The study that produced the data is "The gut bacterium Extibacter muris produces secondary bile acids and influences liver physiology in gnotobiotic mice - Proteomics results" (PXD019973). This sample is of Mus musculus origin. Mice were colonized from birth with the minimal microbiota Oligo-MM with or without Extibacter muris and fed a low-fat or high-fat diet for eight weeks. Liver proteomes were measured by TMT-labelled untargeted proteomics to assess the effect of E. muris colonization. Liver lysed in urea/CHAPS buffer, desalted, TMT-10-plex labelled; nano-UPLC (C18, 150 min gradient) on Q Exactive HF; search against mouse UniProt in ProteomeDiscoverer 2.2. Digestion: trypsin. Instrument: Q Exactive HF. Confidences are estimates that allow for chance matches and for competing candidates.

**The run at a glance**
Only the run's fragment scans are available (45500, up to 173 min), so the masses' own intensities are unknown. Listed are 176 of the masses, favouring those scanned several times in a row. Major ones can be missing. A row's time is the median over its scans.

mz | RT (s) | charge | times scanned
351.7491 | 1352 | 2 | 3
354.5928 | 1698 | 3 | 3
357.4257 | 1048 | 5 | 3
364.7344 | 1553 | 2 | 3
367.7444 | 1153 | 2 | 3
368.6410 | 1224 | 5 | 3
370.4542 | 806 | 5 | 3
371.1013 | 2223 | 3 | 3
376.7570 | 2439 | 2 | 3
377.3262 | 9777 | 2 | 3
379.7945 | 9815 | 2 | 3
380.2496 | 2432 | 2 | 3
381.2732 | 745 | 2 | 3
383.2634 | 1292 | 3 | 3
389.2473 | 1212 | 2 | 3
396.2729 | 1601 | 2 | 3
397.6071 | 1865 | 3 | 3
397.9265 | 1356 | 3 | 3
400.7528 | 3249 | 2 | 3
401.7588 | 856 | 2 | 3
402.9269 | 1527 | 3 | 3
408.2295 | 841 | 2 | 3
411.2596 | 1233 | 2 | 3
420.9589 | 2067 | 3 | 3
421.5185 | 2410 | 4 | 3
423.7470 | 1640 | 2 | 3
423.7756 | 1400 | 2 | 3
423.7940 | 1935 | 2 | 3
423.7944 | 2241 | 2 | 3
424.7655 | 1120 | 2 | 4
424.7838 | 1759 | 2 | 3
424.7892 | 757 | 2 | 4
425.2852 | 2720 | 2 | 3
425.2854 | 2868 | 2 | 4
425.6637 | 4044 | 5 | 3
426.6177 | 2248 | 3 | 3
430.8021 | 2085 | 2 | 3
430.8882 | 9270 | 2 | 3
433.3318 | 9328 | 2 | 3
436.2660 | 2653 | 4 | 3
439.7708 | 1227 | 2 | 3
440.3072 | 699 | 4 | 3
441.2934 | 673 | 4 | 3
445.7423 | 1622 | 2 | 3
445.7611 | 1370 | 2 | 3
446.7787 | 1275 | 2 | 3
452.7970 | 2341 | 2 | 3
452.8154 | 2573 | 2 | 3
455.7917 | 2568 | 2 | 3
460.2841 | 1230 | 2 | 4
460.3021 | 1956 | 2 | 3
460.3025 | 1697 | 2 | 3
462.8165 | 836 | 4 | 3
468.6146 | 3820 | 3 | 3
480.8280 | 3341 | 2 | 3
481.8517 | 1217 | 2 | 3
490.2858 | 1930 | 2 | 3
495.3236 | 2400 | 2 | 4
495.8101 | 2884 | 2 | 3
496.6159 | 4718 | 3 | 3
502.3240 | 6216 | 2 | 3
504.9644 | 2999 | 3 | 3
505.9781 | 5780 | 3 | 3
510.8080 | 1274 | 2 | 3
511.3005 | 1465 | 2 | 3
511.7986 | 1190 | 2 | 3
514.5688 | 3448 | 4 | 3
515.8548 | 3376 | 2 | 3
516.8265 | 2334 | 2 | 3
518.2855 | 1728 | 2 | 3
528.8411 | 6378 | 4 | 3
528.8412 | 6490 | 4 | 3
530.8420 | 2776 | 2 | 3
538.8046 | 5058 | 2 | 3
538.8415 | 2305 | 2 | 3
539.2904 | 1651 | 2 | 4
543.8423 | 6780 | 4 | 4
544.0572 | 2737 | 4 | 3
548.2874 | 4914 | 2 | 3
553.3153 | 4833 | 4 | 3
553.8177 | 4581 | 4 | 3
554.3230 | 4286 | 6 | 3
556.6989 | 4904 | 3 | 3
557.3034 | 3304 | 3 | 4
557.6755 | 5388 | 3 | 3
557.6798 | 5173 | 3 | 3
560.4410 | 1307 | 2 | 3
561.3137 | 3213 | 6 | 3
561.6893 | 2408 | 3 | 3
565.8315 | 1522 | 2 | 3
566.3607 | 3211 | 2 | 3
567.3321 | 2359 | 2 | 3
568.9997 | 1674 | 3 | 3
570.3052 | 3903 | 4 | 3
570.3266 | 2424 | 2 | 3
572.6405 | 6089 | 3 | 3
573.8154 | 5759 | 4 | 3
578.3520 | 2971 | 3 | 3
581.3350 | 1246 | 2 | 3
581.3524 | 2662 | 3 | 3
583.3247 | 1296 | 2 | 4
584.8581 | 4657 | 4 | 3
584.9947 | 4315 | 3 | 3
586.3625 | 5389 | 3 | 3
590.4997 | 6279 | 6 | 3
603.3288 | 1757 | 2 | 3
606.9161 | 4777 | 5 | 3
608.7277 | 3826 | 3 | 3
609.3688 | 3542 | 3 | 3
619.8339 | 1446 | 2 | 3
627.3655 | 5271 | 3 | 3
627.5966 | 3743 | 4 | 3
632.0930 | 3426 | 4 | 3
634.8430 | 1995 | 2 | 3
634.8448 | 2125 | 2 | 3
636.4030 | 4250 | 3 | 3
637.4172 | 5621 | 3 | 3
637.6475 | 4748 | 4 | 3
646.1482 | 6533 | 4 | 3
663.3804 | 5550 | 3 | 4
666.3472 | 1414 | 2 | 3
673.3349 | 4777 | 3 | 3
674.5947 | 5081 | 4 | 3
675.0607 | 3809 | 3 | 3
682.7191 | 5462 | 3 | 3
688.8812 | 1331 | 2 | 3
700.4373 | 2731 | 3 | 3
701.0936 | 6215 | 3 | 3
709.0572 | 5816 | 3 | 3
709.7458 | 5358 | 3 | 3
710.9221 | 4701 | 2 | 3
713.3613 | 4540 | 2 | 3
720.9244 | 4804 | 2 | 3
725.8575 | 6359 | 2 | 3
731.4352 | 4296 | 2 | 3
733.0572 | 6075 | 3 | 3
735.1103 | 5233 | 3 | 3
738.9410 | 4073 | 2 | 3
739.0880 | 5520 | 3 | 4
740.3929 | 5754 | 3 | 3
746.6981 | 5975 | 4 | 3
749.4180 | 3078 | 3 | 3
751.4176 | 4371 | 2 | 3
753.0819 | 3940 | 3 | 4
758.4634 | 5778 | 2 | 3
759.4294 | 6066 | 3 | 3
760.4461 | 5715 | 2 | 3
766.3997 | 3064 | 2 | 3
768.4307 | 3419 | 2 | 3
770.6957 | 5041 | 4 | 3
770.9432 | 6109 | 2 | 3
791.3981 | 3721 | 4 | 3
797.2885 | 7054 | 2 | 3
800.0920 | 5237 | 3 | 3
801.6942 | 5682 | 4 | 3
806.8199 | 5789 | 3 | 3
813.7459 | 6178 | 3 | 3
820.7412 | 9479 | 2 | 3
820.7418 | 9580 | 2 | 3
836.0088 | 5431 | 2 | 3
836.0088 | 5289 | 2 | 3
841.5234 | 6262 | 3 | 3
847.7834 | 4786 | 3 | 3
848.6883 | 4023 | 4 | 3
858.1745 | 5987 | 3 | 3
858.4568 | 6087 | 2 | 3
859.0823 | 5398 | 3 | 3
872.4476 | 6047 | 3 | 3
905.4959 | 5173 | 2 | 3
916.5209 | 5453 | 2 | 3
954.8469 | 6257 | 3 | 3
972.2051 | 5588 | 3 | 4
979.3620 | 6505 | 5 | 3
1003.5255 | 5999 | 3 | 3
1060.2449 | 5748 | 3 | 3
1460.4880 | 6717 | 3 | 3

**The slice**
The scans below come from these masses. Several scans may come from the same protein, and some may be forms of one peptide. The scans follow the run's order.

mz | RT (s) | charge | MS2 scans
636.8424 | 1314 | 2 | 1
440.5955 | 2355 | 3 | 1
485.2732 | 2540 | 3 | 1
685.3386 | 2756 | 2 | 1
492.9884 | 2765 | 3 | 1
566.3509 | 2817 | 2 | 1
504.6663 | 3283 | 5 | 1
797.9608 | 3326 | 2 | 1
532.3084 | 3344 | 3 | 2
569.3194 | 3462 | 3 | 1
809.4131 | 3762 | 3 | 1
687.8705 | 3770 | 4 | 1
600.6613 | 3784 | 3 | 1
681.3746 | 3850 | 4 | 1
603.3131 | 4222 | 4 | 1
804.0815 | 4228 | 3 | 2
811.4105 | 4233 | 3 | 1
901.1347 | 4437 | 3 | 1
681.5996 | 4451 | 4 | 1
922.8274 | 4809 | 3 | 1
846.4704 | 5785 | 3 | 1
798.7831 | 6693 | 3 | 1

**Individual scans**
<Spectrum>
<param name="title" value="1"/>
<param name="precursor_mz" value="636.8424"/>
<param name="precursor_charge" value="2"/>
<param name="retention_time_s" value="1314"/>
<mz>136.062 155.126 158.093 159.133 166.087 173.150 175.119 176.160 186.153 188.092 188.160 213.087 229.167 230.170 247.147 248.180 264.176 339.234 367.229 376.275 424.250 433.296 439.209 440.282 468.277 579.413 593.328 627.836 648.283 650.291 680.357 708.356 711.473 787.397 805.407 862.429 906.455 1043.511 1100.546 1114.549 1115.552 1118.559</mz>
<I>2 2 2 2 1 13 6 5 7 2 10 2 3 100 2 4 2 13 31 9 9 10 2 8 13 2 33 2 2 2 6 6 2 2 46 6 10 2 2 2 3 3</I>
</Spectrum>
Call: [+229.1629]-HTPDC[+57.0215]GK[+229.1629] [very strong, 99%]
From: Betaine--homocysteine S-methyltransferase 1 (Bhmt, O35490) (or a close relative)
Identified fragments: 213.087 int. PD | 230.170 cleaved tag | 339.234 a1 | 367.229 b1 | 376.275 y1 | 433.296 y2 | 440.282 a2 | 468.277 b2 | 593.328 y3 | 627.836 parent-H2O^2 | 680.357 b4 | 708.356 y4 | 787.397 y5-H2O | 805.407 y5 | 906.455 y6

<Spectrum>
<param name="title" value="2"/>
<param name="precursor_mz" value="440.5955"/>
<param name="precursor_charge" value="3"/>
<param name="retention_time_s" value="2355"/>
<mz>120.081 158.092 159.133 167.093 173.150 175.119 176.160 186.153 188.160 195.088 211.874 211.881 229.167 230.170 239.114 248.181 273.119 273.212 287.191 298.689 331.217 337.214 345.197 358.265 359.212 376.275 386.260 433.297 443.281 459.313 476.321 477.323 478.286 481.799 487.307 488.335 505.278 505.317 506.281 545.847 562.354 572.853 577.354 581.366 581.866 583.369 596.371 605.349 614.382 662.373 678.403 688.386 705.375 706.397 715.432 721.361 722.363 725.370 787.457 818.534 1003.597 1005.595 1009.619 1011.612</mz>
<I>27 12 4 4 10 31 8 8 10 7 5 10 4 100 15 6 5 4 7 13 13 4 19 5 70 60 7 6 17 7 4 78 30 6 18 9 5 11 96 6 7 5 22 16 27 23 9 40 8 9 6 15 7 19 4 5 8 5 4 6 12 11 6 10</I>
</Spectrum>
Call: [+229.1629]-EFVTHTK[+229.1629] [very strong, 99%]
From: Cytosol aminopeptidase (Lap3, Q9CPY7)
Identified fragments: 120.081 Imm-F | 230.170 cleaved tag | 239.114 int. TH | 298.689 y3-H2O^2 | 331.217 a1 | 358.265 y1-H2O | 359.212 b1 | 376.275 y1 | 459.313 y2-H2O | 477.323 y2 | 478.286 a2 | 506.281 b2 | 577.354 a3 | 596.371 y3-H2O | 605.349 b3 | 614.382 y3 | 678.403 a4 | 688.386 b4-H2O | 706.397 b4 | 715.432 y4

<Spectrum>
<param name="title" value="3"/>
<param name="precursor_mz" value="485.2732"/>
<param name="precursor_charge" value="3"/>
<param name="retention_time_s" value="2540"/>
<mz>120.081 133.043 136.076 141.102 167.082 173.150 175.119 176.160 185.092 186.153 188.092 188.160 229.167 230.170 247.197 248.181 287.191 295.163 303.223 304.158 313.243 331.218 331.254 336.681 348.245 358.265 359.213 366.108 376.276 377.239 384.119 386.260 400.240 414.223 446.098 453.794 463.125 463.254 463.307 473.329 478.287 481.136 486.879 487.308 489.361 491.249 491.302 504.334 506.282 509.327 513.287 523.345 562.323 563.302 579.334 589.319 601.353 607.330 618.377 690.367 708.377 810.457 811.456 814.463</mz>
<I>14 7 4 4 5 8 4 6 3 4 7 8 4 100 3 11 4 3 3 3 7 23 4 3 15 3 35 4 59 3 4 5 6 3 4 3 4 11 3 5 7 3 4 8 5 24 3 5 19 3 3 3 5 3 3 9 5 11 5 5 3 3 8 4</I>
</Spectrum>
Call: [+229.1629]-EFTTQNQK[+229.1629] [very strong, 99%]
From: LIM domain and actin-binding protein 1 (Lima1, Q9ERG0)
Identified fragments: 120.081 Imm-F | 230.170 cleaved tag | 331.218 a1 | 358.265 y1-H2O | 359.213 b1 | 376.276 y1 | 478.287 a2 | 487.308 y2-NH3 | 504.334 y2 | 506.282 b2 | 579.334 a3 | 589.319 b3-H2O | 601.353 y3-NH3 | 607.330 b3 | 618.377 y3 | 690.367 b4-H2O | 708.377 b4

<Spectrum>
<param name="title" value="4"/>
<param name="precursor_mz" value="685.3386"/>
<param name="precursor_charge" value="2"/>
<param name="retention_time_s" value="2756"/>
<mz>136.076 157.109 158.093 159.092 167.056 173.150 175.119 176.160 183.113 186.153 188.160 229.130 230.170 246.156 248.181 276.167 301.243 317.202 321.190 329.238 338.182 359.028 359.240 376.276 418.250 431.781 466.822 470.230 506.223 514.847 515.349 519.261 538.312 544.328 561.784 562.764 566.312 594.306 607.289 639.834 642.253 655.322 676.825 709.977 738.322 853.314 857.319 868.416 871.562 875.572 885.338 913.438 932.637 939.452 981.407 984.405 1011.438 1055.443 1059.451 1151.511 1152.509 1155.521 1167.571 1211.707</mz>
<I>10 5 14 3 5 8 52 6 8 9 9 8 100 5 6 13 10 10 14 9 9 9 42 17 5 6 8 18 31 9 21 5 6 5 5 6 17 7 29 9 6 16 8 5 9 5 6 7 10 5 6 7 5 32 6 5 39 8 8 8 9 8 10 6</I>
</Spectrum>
Call: [+229.1629]-VNEAAC[+57.0215]DIAR with a sodium ion in place of a proton (+21.982 Da); the site is not settled [strong, 90%]
From: Betaine--homocysteine S-methyltransferase 1 (Bhmt, O35490)
Identified fragments: 157.109 y1-H2O | 158.093 y1-NH3 | 175.119 y1 | 229.130 y2-NH3 | 230.170 cleaved tag | 246.156 y2 | 301.243 a1 | 329.238 b1 | 359.240 y3 | 566.312 a3 | 594.306 b3 | 676.825 parent-NH3^2 | 1011.438 b7

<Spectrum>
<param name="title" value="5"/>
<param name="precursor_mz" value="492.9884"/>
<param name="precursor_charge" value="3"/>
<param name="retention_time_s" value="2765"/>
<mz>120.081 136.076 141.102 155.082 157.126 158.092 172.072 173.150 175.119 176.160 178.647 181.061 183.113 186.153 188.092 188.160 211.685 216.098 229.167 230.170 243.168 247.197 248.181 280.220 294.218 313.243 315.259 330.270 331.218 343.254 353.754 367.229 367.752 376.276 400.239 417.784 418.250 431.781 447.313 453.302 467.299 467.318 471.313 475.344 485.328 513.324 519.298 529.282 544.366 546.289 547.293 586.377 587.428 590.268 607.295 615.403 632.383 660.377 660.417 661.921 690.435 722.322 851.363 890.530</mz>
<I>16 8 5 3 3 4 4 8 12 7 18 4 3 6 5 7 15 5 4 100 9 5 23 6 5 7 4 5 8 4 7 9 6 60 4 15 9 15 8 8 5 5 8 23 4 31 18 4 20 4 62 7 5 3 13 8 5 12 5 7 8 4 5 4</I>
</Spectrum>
Call: [+229.1629]-K[+229.1629]FQAPAK[+229.1629] [very strong, 99%]
From: LIM domain and actin-binding protein 1 (Lima1, Q9ERG0)
Identified fragments: 120.081 Imm-F | 230.170 cleaved tag | 294.218 b1^2 | 367.752 b2^2 | 376.276 y1 | 431.781 b3^2 | 447.313 y2 | 467.299 b4^2 | 544.366 y3 | 587.428 b1 | 615.403 y4 | 890.530 y6

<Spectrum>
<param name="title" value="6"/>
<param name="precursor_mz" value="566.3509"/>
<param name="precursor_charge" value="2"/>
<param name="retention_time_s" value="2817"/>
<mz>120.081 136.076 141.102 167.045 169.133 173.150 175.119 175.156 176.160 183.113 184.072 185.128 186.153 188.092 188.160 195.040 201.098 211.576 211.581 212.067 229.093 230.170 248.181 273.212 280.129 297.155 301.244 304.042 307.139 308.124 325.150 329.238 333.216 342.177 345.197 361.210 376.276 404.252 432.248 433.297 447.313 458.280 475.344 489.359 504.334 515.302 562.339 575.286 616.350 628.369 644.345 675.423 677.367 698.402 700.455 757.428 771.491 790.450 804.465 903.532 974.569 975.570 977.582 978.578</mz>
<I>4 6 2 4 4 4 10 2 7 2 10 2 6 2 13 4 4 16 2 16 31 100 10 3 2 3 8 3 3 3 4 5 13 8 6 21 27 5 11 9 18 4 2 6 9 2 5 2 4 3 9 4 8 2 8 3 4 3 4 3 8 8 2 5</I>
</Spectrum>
Call: [+229.1629]-MAPVAGK[+229.1629] [very strong, 98%]
From: Betaine--homocysteine S-methyltransferase 1 (Bhmt, O35490)
Identified fragments: 230.170 cleaved tag | 333.216 a1 | 361.210 b1 | 376.276 y1 | 404.252 a2 | 432.248 b2 | 433.297 y2 | 504.334 y3 | 628.369 b4 | 700.455 y5 | 771.491 y6

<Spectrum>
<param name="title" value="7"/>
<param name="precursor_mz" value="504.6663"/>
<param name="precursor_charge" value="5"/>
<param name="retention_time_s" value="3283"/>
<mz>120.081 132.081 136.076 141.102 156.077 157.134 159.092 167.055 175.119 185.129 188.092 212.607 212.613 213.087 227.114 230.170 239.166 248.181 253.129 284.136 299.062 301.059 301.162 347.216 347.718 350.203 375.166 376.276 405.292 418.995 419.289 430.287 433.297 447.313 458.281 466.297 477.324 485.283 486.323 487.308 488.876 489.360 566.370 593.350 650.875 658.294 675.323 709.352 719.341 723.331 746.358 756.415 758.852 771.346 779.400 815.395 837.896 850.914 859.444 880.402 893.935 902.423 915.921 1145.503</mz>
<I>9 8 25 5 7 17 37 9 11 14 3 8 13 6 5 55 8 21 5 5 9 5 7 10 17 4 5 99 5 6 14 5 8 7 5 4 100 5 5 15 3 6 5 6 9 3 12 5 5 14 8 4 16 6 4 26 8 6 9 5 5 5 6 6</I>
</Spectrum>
Call: IASGRPYNPSMSRPDAWGVTK[+229.1629] [strong, 90%]
From: Betaine--homocysteine S-methyltransferase 1 (Bhmt, O35490)
Identified fragments: 136.076 Imm-Y | 157.134 a2 | 159.092 Imm-W | 185.129 b2 | 213.087 int. PD | 230.170 cleaved tag | 239.166 y2^2 | 301.162 int. SGR | 375.166 int. PYN | 376.276 y1 | 477.324 y2 | 485.283 b5 | 709.352 b13^2 | 815.395 b15^2 | 850.914 b16^2 | 859.444 b8

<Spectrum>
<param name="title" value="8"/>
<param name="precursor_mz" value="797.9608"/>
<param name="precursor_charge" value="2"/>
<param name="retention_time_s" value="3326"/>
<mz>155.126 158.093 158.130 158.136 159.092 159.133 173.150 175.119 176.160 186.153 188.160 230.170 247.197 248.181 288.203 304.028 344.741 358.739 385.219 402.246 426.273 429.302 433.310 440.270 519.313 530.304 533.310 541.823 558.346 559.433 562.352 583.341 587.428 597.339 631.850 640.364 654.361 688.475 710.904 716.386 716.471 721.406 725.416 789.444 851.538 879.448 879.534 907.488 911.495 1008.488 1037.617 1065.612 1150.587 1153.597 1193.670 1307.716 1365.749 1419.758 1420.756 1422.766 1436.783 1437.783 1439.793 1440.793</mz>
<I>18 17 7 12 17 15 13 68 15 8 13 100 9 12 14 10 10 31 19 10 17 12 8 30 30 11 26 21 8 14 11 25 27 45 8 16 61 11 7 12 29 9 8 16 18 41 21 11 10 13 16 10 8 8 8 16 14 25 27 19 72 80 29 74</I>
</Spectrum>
Call: [+229.1629]-K[+229.1629]EYWQNLR [very strong, 99%]
From: Betaine--homocysteine S-methyltransferase 1 (Bhmt, O35490)
Identified fragments: 158.093 y1-NH3 | 159.092 Imm-W | 175.119 y1 | 230.170 cleaved tag | 288.203 y2 | 385.219 y3-NH3 | 402.246 y3 | 530.304 y4 | 533.310 b4^2 | 559.433 a1 | 587.428 b1 | 597.339 b5^2 | 654.361 b6^2 | 688.475 a2 | 710.904 b7^2 | 716.386 y5 | 716.471 b2 | 789.444 parent-NH3^2 | 851.538 a3 | 879.448 y6 | 879.534 b3 | 1008.488 y7 | 1037.617 a4 | 1065.612 b4 | 1193.670 b5 | 1307.716 b6

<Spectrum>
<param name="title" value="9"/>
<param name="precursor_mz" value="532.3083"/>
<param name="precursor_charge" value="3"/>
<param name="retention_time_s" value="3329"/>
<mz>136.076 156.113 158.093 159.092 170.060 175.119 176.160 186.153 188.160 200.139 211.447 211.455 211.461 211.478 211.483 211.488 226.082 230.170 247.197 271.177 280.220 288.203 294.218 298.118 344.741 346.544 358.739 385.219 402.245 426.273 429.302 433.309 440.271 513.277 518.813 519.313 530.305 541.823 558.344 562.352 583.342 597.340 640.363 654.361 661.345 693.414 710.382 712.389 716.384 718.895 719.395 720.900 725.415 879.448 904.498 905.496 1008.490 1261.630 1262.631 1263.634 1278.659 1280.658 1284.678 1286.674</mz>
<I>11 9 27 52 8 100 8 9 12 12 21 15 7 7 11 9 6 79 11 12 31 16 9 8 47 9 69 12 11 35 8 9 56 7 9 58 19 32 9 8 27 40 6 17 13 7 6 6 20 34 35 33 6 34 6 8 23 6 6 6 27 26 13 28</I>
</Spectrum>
The same neutral mass as scan 8, in a different charge state and at about the same time. Shared peaks include that scan's b6^2, y1, y2, y3, y4, y5, y6 and y7.
Call: [+229.1629]-K[+229.1629]EYWQNLR [very strong, 99%]
From: Betaine--homocysteine S-methyltransferase 1 (Bhmt, O35490)
Identified fragments: 136.076 Imm-Y | 158.093 y1-NH3 | 159.092 Imm-W | 175.119 y1 | 230.170 cleaved tag | 271.177 y2-NH3 | 288.203 y2 | 294.218 b1^2 | 358.739 b2^2 | 385.219 y3-NH3 | 402.245 y3 | 440.271 b3^2 | 513.277 y4-NH3 | 530.305 y4 | 597.340 b5^2 | 654.361 b6^2 | 716.384 y5 | 879.448 y6 | 1008.490 y7

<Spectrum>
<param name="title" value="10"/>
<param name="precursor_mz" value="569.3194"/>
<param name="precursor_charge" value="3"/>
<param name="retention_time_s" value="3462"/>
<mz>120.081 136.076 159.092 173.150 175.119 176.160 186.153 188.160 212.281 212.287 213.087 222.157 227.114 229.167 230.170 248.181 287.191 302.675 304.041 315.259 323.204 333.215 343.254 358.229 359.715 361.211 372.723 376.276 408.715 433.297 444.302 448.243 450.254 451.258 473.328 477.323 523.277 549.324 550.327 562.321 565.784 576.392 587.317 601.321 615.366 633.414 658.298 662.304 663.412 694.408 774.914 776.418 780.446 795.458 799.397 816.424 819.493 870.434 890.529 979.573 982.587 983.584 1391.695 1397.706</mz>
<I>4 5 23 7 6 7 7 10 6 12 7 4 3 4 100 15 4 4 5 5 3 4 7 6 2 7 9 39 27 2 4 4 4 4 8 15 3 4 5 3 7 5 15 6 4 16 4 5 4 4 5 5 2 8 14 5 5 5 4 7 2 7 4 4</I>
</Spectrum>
Against scan 7, the neutral mass is about 813.36 Da lighter. Recurring here: that scan's y1 and y2. Shifted by that mass, divided by the ion's charge: scan 7's b13^2 to 302.675 (b3^2 here), b15^2 to 408.715 (b5^2 here).
Call: [+229.1629]-MSRPDAWGVTK[+229.1629] [very strong, 99%]
From: Betaine--homocysteine S-methyltransferase 1 (Bhmt, O35490)
Identified fragments: 159.092 Imm-W | 230.170 cleaved tag | 302.675 b3^2 | 333.215 a1 | 361.211 b1 | 376.276 y1 | 408.715 b5^2 | 448.243 b2 | 477.323 y2 | 565.784 b8^2 | 576.392 y3 | 587.317 b3-NH3 | 633.414 y4 | 799.397 b5-NH3 | 816.424 b5 | 819.493 y5 | 870.434 b6-NH3 | 890.529 y6

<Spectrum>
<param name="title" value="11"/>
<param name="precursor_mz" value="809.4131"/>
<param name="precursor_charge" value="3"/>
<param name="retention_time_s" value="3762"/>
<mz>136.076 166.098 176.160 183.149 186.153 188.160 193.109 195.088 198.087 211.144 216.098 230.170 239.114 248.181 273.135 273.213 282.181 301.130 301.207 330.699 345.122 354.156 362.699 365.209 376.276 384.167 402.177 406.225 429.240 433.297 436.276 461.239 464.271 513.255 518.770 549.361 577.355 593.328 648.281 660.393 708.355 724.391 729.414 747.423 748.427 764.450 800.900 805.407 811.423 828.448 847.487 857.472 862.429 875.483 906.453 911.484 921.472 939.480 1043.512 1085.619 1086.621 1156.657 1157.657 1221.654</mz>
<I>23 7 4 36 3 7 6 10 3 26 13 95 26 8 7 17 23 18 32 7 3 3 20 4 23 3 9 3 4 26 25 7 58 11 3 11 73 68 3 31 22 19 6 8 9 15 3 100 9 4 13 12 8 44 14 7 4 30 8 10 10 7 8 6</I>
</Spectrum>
Relative to scan 1, the neutral mass is about 1153.55 Da heavier. Recurring here: scan 1's y1, y2, y3, y4, y5 and y6.
Call: [+229.1629]-AYLM[+15.9949]SQPLAYHTPDC[+57.0215]GK[+229.1629] [very strong, 99%]
From: Betaine--homocysteine S-methyltransferase 1 (Bhmt, O35490)
Identified fragments: 136.076 Imm-Y | 183.149 int. PL-CO | 198.087 int. SQ-H2O | 211.144 int. PL | 216.098 int. SQ | 230.170 cleaved tag | 239.114 int. HT | 273.135 int. YH-CO | 273.213 a1 | 282.181 int. PLA | 301.130 int. YH | 301.207 b1 | 376.276 y1 | 384.167 int. YHT-H2O | 402.177 int. YHT | 433.297 y2 | 436.276 a2 | 464.271 b2 | 513.255 y7-H2O^2 | 549.361 a3 | 577.355 b3 | 593.328 y3 | 660.393 b4-CH4SO | 708.355 y4 | 724.391 b4 | 747.423 b5-CH4SO | 805.407 y5 | 811.423 b5 | 875.483 b6-CH4SO | 906.453 y6 | 911.484 a6 | 921.472 b6-H2O | 939.480 b6 | 1043.512 y7 | 1085.619 b8-CH4SO | 1086.621 b8-CH4SO 13C | 1156.657 b9-CH4SO | 1157.657 b9-CH4SO 13C

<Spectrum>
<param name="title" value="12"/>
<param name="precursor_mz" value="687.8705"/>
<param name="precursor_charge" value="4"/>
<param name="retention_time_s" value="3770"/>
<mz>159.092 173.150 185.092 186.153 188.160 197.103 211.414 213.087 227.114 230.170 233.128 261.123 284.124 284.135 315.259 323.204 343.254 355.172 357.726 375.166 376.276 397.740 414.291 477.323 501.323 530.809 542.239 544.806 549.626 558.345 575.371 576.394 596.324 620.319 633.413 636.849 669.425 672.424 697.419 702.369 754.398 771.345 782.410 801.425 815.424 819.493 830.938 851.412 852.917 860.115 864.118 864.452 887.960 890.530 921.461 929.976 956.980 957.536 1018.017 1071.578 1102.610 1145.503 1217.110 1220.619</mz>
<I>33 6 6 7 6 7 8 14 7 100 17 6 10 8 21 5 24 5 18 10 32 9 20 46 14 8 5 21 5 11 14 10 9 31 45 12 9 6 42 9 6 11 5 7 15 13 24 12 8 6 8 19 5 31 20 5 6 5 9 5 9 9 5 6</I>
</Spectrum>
Against scan 7, this peptide measures about 229.16 Da heavier. The peaks in common include that scan's y1 and y2. Moved by the same mass, divided by the ion's charge: that scan's b2 to 414.291, b15^2 to 929.976.
Call: [+229.1629]-IASGRPYNPSMSRPDAWGVTK[+229.1629] [very strong, 99%]
From: Betaine--homocysteine S-methyltransferase 1 (Bhmt, O35490)
Identified fragments: 159.092 Imm-W | 185.092 int. PS | 213.087 int. PD | 230.170 cleaved tag | 233.128 int. PY-CO | 261.123 int. PY | 284.124 int. PDA | 315.259 a1 | 343.254 b1 | 357.726 b5^2 | 375.166 int. PYN | 376.276 y1 | 397.740 b6-NH3^2 | 414.291 b2 | 477.323 y2 | 501.323 b3 | 544.806 b8^2 | 549.626 b13^3 | 558.345 b4 | 576.394 y3 | 620.319 b15^3 | 633.413 y4 | 636.849 b10^2 | 697.419 b5-NH3 | 702.369 b11^2 | 782.410 y12^2 | 815.424 b13-NH3^2 | 819.493 y5 | 830.938 y13^2 | 887.960 y14^2 | 890.530 y6 | 921.461 b15-NH3^2 | 929.976 b15^2 | 956.980 b16-NH3^2 | 957.536 b7-NH3 | 1018.017 y16^2 | 1071.578 b8-NH3 | 1102.610 y8

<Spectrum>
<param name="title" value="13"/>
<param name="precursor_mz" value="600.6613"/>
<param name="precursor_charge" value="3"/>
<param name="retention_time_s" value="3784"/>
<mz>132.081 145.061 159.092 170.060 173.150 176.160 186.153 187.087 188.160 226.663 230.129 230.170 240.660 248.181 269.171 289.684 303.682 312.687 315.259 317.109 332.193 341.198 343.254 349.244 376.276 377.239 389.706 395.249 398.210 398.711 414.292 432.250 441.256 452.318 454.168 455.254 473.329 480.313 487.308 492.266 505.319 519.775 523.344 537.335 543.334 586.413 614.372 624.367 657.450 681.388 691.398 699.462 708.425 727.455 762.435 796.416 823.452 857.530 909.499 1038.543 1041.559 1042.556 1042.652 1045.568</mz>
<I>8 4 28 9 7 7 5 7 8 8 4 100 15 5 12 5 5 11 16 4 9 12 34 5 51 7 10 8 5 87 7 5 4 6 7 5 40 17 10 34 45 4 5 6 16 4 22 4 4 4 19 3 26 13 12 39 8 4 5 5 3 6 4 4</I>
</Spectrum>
Call: [+229.1629]-LHGSGDLEAWEK[+229.1629] [very strong, 99%]
From: Cytosol aminopeptidase (Lap3, Q9CPY7)
Identified fragments: 145.061 int. GS | 159.092 Imm-W | 230.170 cleaved tag | 240.660 b2^2 | 269.171 b3^2 | 303.682 b4-H2O^2 | 312.687 b4^2 | 315.259 a1 | 317.109 int. GSGD | 332.193 b5-H2O^2 | 341.198 b5^2 | 343.254 b1 | 376.276 y1 | 389.706 b6-H2O^2 | 398.711 b6^2 | 452.318 a2 | 455.254 b7^2 | 480.313 b2 | 487.308 y2-H2O | 505.319 y2 | 519.775 b8^2 | 537.335 b3 | 624.367 b4 | 681.388 b5 | 691.398 y3 | 762.435 y4 | 796.416 b6 | 909.499 b7 | 1038.543 b8

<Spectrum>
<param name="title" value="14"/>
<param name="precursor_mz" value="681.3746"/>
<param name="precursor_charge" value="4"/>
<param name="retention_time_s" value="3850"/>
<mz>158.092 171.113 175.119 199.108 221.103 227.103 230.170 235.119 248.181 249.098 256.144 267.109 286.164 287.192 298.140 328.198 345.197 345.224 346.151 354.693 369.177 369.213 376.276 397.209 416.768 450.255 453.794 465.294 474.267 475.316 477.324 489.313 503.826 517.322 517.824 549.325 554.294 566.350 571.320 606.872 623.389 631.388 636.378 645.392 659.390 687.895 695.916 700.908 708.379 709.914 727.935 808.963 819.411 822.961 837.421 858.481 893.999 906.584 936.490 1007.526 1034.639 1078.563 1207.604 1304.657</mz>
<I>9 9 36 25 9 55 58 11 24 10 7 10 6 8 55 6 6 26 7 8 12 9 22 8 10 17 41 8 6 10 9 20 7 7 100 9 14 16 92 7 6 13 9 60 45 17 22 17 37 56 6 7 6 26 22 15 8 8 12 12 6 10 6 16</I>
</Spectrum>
Call: [+229.1629]-GYVK[+229.1629]AGPWTPEAAVEHPEAVR [very strong, 99%]
From: Betaine--homocysteine S-methyltransferase 1 (Bhmt, O35490)
Identified fragments: 158.092 y1-NH3 | 171.113 int. AV | 175.119 y1 | 199.108 int. TP | 227.103 int. PE | 230.170 cleaved tag | 235.119 int. HP | 249.098 int. EH-H2O | 267.109 int. EH | 286.164 y5^2 | 287.192 b1 | 298.140 int. PEA | 328.198 y3-NH3 | 345.224 y3 | 354.693 y6^2 | 369.177 int. PEAA | 397.209 int. PEAV | 450.255 b2 | 453.794 b4^2 | 474.267 y4 | 489.313 b5^2 | 517.824 b6^2 | 549.325 b3 | 554.294 y5-NH3 | 566.350 b7^2 | 571.320 y5 | 659.390 b8^2 | 700.908 b9-H2O^2 | 708.379 y6 | 709.914 b9^2 | 819.411 y7-H2O | 822.961 b11^2 | 837.421 y7 | 858.481 b12^2 | 893.999 b13^2 | 906.584 b4 | 936.490 y8 | 1007.526 y9 | 1034.639 b6 | 1078.563 y10 | 1207.604 y11 | 1304.657 y12

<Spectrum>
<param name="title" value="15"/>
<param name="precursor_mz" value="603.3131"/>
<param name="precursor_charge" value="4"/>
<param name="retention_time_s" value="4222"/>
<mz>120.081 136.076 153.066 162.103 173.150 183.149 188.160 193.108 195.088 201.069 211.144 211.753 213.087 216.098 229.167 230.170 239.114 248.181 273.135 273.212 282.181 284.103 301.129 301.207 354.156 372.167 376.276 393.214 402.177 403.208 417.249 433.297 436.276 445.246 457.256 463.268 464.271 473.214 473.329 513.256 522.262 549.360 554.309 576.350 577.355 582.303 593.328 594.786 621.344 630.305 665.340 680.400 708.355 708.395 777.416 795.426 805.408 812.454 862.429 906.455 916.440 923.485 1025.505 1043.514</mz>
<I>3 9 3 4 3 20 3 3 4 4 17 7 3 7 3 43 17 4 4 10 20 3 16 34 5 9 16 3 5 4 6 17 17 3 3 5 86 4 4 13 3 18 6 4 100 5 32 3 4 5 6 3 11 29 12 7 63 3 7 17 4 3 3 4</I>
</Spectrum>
Compared with scan 11, the neutral mass is about 15.99 Da lighter. Shared peaks include that scan's b3, y1, y2, y3, y4, y5, y6 and y7. Moved by the same mass: that scan's b4 to 708.395, b5 to 795.426, b6 to 923.485.
Call: [+229.1629]-AYLMSQPLAYHTPDC[+57.0215]GK[+229.1629] [very strong, 99%]
From: Betaine--homocysteine S-methyltransferase 1 (Bhmt, O35490)
Identified fragments: 136.076 Imm-Y | 183.149 int. PL-CO | 211.144 int. PL | 213.087 int. PD | 216.098 int. SQ | 230.170 cleaved tag | 239.114 int. HT | 273.135 int. YH-CO | 273.212 a1 | 282.181 int. PLA | 301.129 int. YH | 301.207 b1 | 372.167 int. AYH | 376.276 y1 | 402.177 int. YHT | 403.208 y5^2 | 433.297 y2 | 436.276 a2 | 445.246 int. PLAY | 464.271 b2 | 473.214 int. AYHT | 513.256 y7-H2O^2 | 522.262 y7^2 | 549.360 a3 | 577.355 b3 | 582.303 int. PLAYH | 593.328 y3 | 594.786 y8-H2O^2 | 630.305 y9-H2O^2 | 680.400 a4 | 708.355 y4 | 708.395 b4 | 777.416 b5-H2O | 795.426 b5 | 805.408 y5 | 906.455 y6 | 923.485 b6 | 1025.505 y7-H2O | 1043.514 y7

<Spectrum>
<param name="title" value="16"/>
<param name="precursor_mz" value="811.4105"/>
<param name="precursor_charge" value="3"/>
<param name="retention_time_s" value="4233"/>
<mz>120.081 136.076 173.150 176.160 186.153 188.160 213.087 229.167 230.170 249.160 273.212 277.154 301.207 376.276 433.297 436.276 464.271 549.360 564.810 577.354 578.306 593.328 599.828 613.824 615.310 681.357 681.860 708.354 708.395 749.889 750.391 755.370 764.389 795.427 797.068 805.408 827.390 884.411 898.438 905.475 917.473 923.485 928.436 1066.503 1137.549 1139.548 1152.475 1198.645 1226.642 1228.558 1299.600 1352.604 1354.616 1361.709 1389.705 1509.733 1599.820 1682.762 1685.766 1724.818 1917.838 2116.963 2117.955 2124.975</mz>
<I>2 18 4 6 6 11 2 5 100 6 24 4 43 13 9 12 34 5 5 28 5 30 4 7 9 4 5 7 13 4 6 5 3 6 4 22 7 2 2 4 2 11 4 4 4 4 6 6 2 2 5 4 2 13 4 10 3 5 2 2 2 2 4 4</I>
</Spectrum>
Relative to scan 15, the neutral mass is about 21.99 Da heavier. The peaks in common include scan 15's b2, b3, b4, b5, b6, y1, y2 and y3. Shifted by that mass: scan 15's y5 to 827.390, y6 to 928.436.
Call: [+229.1629]-AYLMSQPLAYHTPDC[+57.0215]GK[+229.1629] with a sodium ion in place of a proton (+21.982 Da) (unlocalised) [strong, 90%]
From: Betaine--homocysteine S-methyltransferase 1 (Bhmt, O35490)
Identified fragments: 136.076 Imm-Y | 230.170 cleaved tag | 249.160 int. YL-CO | 273.212 a1 | 277.154 int. YL | 301.207 b1 | 376.276 y1 | 433.297 y2 | 436.276 a2 | 464.271 b2 | 549.360 a3 | 577.354 b3 | 593.328 y3 | 708.395 b4 | 755.370 y11^2 | 795.427 b5 | 805.408 parent-H2O^3 | 827.390 y5 | 905.475 b6-H2O | 923.485 b6 | 928.436 y6 | 1066.503 y16^2 | 1228.558 y8 | 1299.600 y9 | 1509.733 y11 | 1724.818 y13

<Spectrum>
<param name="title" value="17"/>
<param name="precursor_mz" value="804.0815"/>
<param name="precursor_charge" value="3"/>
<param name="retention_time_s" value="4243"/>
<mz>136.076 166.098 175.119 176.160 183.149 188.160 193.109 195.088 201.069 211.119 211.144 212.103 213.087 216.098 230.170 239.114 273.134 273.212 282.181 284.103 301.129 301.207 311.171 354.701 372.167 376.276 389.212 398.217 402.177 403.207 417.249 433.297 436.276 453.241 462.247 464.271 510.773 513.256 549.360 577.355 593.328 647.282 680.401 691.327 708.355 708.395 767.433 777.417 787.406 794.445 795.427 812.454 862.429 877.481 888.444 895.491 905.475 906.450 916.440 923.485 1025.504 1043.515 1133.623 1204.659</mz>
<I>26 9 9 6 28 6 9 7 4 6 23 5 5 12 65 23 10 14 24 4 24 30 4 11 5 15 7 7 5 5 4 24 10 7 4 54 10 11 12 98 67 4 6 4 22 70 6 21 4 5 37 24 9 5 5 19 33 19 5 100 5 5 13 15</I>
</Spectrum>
The same neutral mass as scan 15, at another charge and at about the same time. Recurring here: that scan's b6, y1, y2, y3, y4, y5^2, y6 and y7.
Call: [+229.1629]-AYLMSQPLAYHTPDC[+57.0215]GK[+229.1629] [very strong, 99%]
From: Betaine--homocysteine S-methyltransferase 1 (Bhmt, O35490)
Identified fragments: 136.076 Imm-Y | 183.149 int. PL-CO | 211.119 int. HT-CO | 211.144 int. PL | 213.087 int. PD | 216.098 int. SQ | 230.170 cleaved tag | 239.114 int. HT | 273.134 int. YH-CO | 273.212 a1 | 282.181 int. PLA | 301.129 int. YH | 301.207 b1 | 372.167 int. AYH | 376.276 y1 | 402.177 int. YHT | 403.207 y5^2 | 433.297 y2 | 436.276 a2 | 464.271 b2 | 513.256 y7-H2O^2 | 549.360 a3 | 577.355 b3 | 593.328 y3 | 680.401 a4 | 691.327 y4-NH3 | 708.355 y4 | 708.395 b4 | 767.433 a5 | 777.417 b5-H2O | 795.427 b5 | 888.444 y6-H2O | 895.491 a6 | 905.475 b6-H2O | 906.450 y6 | 923.485 b6 | 1025.504 y7-H2O | 1043.515 y7 | 1133.623 b8 | 1204.659 b9

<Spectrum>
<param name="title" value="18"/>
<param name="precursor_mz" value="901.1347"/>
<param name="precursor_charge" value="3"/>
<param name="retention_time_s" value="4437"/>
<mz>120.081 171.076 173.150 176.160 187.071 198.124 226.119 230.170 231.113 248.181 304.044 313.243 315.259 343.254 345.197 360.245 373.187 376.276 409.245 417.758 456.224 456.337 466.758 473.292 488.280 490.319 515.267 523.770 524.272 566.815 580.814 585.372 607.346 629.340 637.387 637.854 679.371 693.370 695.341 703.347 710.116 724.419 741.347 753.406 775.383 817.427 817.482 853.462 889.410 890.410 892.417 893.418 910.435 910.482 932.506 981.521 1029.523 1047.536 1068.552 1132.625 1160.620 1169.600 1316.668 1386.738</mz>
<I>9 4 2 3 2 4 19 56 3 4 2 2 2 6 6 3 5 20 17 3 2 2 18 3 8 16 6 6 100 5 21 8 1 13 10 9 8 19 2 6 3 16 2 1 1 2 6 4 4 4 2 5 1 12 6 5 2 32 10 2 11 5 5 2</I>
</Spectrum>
Call: [+229.1629]-DK[+229.1629]DDDLPQFTSAGESFNK[+229.1629] [very strong, 99%]
From: Cytosol aminopeptidase (Lap3, Q9CPY7)
Identified fragments: 120.081 Imm-F | 187.071 int. GE | 198.124 int. PQ-CO | 226.119 int. PQ | 230.170 cleaved tag | 345.197 b1 | 373.187 int. PQF | 376.276 y1 | 409.245 b3^2 | 466.758 b4^2 | 473.292 y2-NH3 | 490.319 y2 | 515.267 b5-H2O^2 | 524.272 b5^2 | 580.814 b6^2 | 629.340 b7^2 | 637.387 y3 | 693.370 b8^2 | 703.347 int. K[+229.1629]DDD | 724.419 y4 | 817.427 b10^2 | 817.482 b3 | 853.462 y5 | 910.482 y6 | 932.506 b4 | 981.521 y7 | 1029.523 b5-H2O | 1047.536 b5 | 1068.552 y8 | 1132.625 a6 | 1160.620 b6 | 1169.600 y9 | 1316.668 y10

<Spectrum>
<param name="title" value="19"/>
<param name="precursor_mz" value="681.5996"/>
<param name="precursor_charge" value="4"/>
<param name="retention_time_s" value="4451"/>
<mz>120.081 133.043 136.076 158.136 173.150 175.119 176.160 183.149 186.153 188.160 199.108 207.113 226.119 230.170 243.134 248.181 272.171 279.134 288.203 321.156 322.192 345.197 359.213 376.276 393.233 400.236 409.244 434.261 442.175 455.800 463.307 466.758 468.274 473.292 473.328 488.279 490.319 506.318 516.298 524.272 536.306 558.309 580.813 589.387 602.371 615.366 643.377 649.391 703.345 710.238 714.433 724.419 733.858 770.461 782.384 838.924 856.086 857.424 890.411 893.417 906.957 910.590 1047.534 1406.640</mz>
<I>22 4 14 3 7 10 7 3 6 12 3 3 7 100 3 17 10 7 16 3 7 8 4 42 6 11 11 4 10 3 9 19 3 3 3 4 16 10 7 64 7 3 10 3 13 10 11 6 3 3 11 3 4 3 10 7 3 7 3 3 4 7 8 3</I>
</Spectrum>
Compared with scan 18, this peptide measures about 21.99 Da heavier. Shared peaks include that scan's b3^2, b4^2, b5, b5^2, b6^2, y1, y2 and y4.
Call: [+229.1629]-DK[+229.1629]DDDLPQFTSAGESFNK[+229.1629] with a sodium ion in place of a proton (+21.982 Da); the site is not settled [strong, 90%]
From: Cytosol aminopeptidase (Lap3, Q9CPY7)
Identified fragments: 120.081 Imm-F | 230.170 cleaved tag | 345.197 b1 | 376.276 y1 | 400.236 b3-H2O^2 | 409.244 b3^2 | 466.758 b4^2 | 473.292 y2-NH3 | 490.319 y2 | 524.272 b5^2 | 580.813 b6^2 | 703.345 int. K[+229.1629]DDD | 724.419 y4 | 733.858 y11^2 | 782.384 y12^2 | 838.924 y13^2 | 1047.534 b5

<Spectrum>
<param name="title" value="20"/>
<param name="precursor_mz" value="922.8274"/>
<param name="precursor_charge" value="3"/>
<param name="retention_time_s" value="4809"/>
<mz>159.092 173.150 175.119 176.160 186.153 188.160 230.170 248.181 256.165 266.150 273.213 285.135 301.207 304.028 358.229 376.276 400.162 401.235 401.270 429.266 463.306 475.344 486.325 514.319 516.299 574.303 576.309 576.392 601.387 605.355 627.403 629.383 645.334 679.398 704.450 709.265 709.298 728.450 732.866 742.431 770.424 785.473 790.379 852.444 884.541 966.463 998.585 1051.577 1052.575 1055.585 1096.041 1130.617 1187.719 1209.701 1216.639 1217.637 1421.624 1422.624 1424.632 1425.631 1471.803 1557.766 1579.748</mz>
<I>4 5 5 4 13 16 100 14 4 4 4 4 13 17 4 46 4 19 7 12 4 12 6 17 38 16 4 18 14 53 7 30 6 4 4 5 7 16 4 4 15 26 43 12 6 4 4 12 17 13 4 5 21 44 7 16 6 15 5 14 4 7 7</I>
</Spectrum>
Call: [+229.1629]-AGASIVGVNC[+57.0215]HFDPSVSLQTVK[+229.1629], carrying a sodium ion in place of a proton (+21.982 Da) at an undetermined site [strong, 90%]
From: Betaine--homocysteine S-methyltransferase 1 (Bhmt, O35490)
Identified fragments: 230.170 cleaved tag | 256.165 int. VGV | 273.213 a1 | 301.207 b1 | 358.229 b2 | 376.276 y1 | 401.270 a3 | 429.266 b3 | 475.344 y2 | 516.299 b4 | 576.392 y3 | 601.387 a5 | 629.383 b5 | 704.450 y4 | 728.450 b6 | 785.473 b7 | 790.379 b13^2 | 884.541 b8 | 966.463 b17-H2O^2 | 998.585 b9 | 1096.041 b19^2 | 1187.719 y9 | 1471.803 y11 | 1579.748 b13

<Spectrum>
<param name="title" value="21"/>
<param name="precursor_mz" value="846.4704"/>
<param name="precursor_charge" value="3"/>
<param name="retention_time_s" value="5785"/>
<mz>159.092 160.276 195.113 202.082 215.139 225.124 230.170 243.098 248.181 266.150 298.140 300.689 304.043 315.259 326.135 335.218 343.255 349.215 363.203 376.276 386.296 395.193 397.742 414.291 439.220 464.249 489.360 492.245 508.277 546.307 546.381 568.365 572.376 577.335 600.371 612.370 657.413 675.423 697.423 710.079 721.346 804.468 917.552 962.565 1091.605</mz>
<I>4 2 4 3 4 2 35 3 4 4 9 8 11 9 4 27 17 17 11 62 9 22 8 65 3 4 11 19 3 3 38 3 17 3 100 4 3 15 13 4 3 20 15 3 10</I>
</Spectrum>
Call: [+229.1629]-IAWPPPAELGGSGSALEEGIK[+229.1629] [very strong, 99%]
From: LIM domain and actin-binding protein 1 (Lima1, Q9ERG0)
Identified fragments: 159.092 Imm-W | 195.113 int. PP | 202.082 int. GGS | 230.170 cleaved tag | 266.150 int. PPA | 298.140 int. PAE | 315.259 a1 | 343.255 b1 | 363.203 int. PPPA | 376.276 y1 | 386.296 a2 | 395.193 int. PPAE | 414.291 b2 | 489.360 y2 | 492.245 int. PPPAE | 508.277 int. PPAEL | 546.381 y3 | 572.376 a3 | 600.371 b3 | 657.413 y4-H2O | 675.423 y4 | 697.423 b4 | 804.468 y5 | 917.552 y6 | 962.565 b7 | 1091.605 b8

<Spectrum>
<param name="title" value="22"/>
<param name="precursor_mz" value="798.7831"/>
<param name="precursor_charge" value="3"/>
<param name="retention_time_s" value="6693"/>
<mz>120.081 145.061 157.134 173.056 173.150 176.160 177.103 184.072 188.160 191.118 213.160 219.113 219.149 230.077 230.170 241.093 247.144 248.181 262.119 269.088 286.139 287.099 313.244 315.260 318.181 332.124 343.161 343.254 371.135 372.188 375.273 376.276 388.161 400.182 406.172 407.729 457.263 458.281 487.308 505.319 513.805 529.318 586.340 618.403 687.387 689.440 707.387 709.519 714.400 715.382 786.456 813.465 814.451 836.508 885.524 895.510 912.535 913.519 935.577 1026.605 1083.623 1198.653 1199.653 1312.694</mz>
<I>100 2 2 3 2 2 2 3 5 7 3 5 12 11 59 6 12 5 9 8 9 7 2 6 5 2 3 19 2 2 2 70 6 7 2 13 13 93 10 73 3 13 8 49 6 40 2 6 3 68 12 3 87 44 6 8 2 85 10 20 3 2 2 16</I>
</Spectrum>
Call: [+229.1629]-LN[+0.9840]AGEVVIGDGGFVFALEK[+229.1629] [very strong, 99%]
From: Betaine--homocysteine S-methyltransferase 1 (Bhmt, O35490)
Identified fragments: 120.081 Imm-F | 145.061 int. GD-CO | 173.056 int. GD | 191.118 int. FA-CO | 213.160 int. VI | 219.113 int. FA | 219.149 int. FV-CO | 230.077 int. GDG | 230.170 cleaved tag | 247.144 int. FV | 262.119 int. GGF | 286.139 int. GEV | 287.099 int. GDGG | 315.260 a1 | 318.181 int. VFA | 343.161 int. IGDG | 343.254 b1 | 376.276 y1 | 458.281 b2 | 487.308 y2-H2O | 505.319 y2 | 529.318 b3 | 586.340 b4 | 618.403 y3 | 687.387 a5 | 689.440 y4 | 715.382 b5 | 786.456 a6 | 814.451 b6 | 836.508 y5 | 885.524 a7 | 895.510 b7-H2O | 913.519 b7 | 935.577 y6 | 1026.605 b8 | 1083.623 b9 | 1198.653 b10 | 1199.653 b10 13C | 1312.694 b12

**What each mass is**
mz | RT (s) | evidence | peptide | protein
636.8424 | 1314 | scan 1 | [+229.1629]-HTPDC[+57.0215]GK[+229.1629] | Bhmt (or a close relative)
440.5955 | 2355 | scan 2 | [+229.1629]-EFVTHTK[+229.1629] | Lap3
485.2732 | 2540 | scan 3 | [+229.1629]-EFTTQNQK[+229.1629] | Lima1
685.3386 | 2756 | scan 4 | [+229.1629]-VNEAAC[+57.0215]DIAR with a sodium ion in place of a proton (+21.982 Da) (unlocalised) | Bhmt
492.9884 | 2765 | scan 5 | [+229.1629]-K[+229.1629]FQAPAK[+229.1629] | Lima1
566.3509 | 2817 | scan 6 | [+229.1629]-MAPVAGK[+229.1629] | Bhmt
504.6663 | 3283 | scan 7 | IASGRPYNPSMSRPDAWGVTK[+229.1629] | Bhmt
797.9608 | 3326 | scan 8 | [+229.1629]-K[+229.1629]EYWQNLR | Bhmt
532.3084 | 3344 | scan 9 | [+229.1629]-K[+229.1629]EYWQNLR | Bhmt
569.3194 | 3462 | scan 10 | [+229.1629]-MSRPDAWGVTK[+229.1629] | Bhmt
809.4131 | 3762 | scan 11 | [+229.1629]-AYLM[+15.9949]SQPLAYHTPDC[+57.0215]GK[+229.1629] | Bhmt
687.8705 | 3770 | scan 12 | [+229.1629]-IASGRPYNPSMSRPDAWGVTK[+229.1629] | Bhmt
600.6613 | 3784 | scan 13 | [+229.1629]-LHGSGDLEAWEK[+229.1629] | Lap3
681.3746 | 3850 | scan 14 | [+229.1629]-GYVK[+229.1629]AGPWTPEAAVEHPEAVR | Bhmt
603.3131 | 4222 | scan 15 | [+229.1629]-AYLMSQPLAYHTPDC[+57.0215]GK[+229.1629] | Bhmt
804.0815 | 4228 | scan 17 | [+229.1629]-AYLMSQPLAYHTPDC[+57.0215]GK[+229.1629] | Bhmt
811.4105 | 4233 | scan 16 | [+229.1629]-AYLMSQPLAYHTPDC[+57.0215]GK[+229.1629] + a sodium ion in place of a proton (+21.982 Da) (site open) | Bhmt
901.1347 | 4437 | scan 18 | [+229.1629]-DK[+229.1629]DDDLPQFTSAGESFNK[+229.1629] | Lap3
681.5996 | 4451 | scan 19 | [+229.1629]-DK[+229.1629]DDDLPQFTSAGESFNK[+229.1629] plus a sodium ion in place of a proton (+21.982 Da), site not determined | Lap3
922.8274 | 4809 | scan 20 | [+229.1629]-AGASIVGVNC[+57.0215]HFDPSVSLQTVK[+229.1629] and a sodium ion in place of a proton (+21.982 Da), position not fixed by the fragments | Bhmt
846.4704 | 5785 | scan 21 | [+229.1629]-IAWPPPAELGGSGSALEEGIK[+229.1629] | Lima1
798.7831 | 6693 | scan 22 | [+229.1629]-LN[+0.9840]AGEVVIGDGGFVFALEK[+229.1629] | Bhmt

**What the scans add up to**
- Scans 1, 4, 6, 7, 8, 9, 10, 11, 12, 14, 15, 16, 17, 20 and 22: 10 peptides of Betaine--homocysteine S-methyltransferase 1 (Bhmt, O35490). These scans cover residues 1-7, 17-35, 37-57, 99-108, 208-229, 242-258 and 349-377 of its 407 residues. 1 of the peptides could also come from a close relative.
- Scans 2, 13, 18 and 19: 3 peptides of Cytosol aminopeptidase (Lap3, Q9CPY7). These scans cover residues 44-61, 177-188 and 470-476 of its 519 residues.
- Scans 3, 5 and 21: 3 peptides of LIM domain and actin-binding protein 1 (Lima1, Q9ERG0). These scans cover residues 379-385, 528-548 and 712-719 of its 753 residues.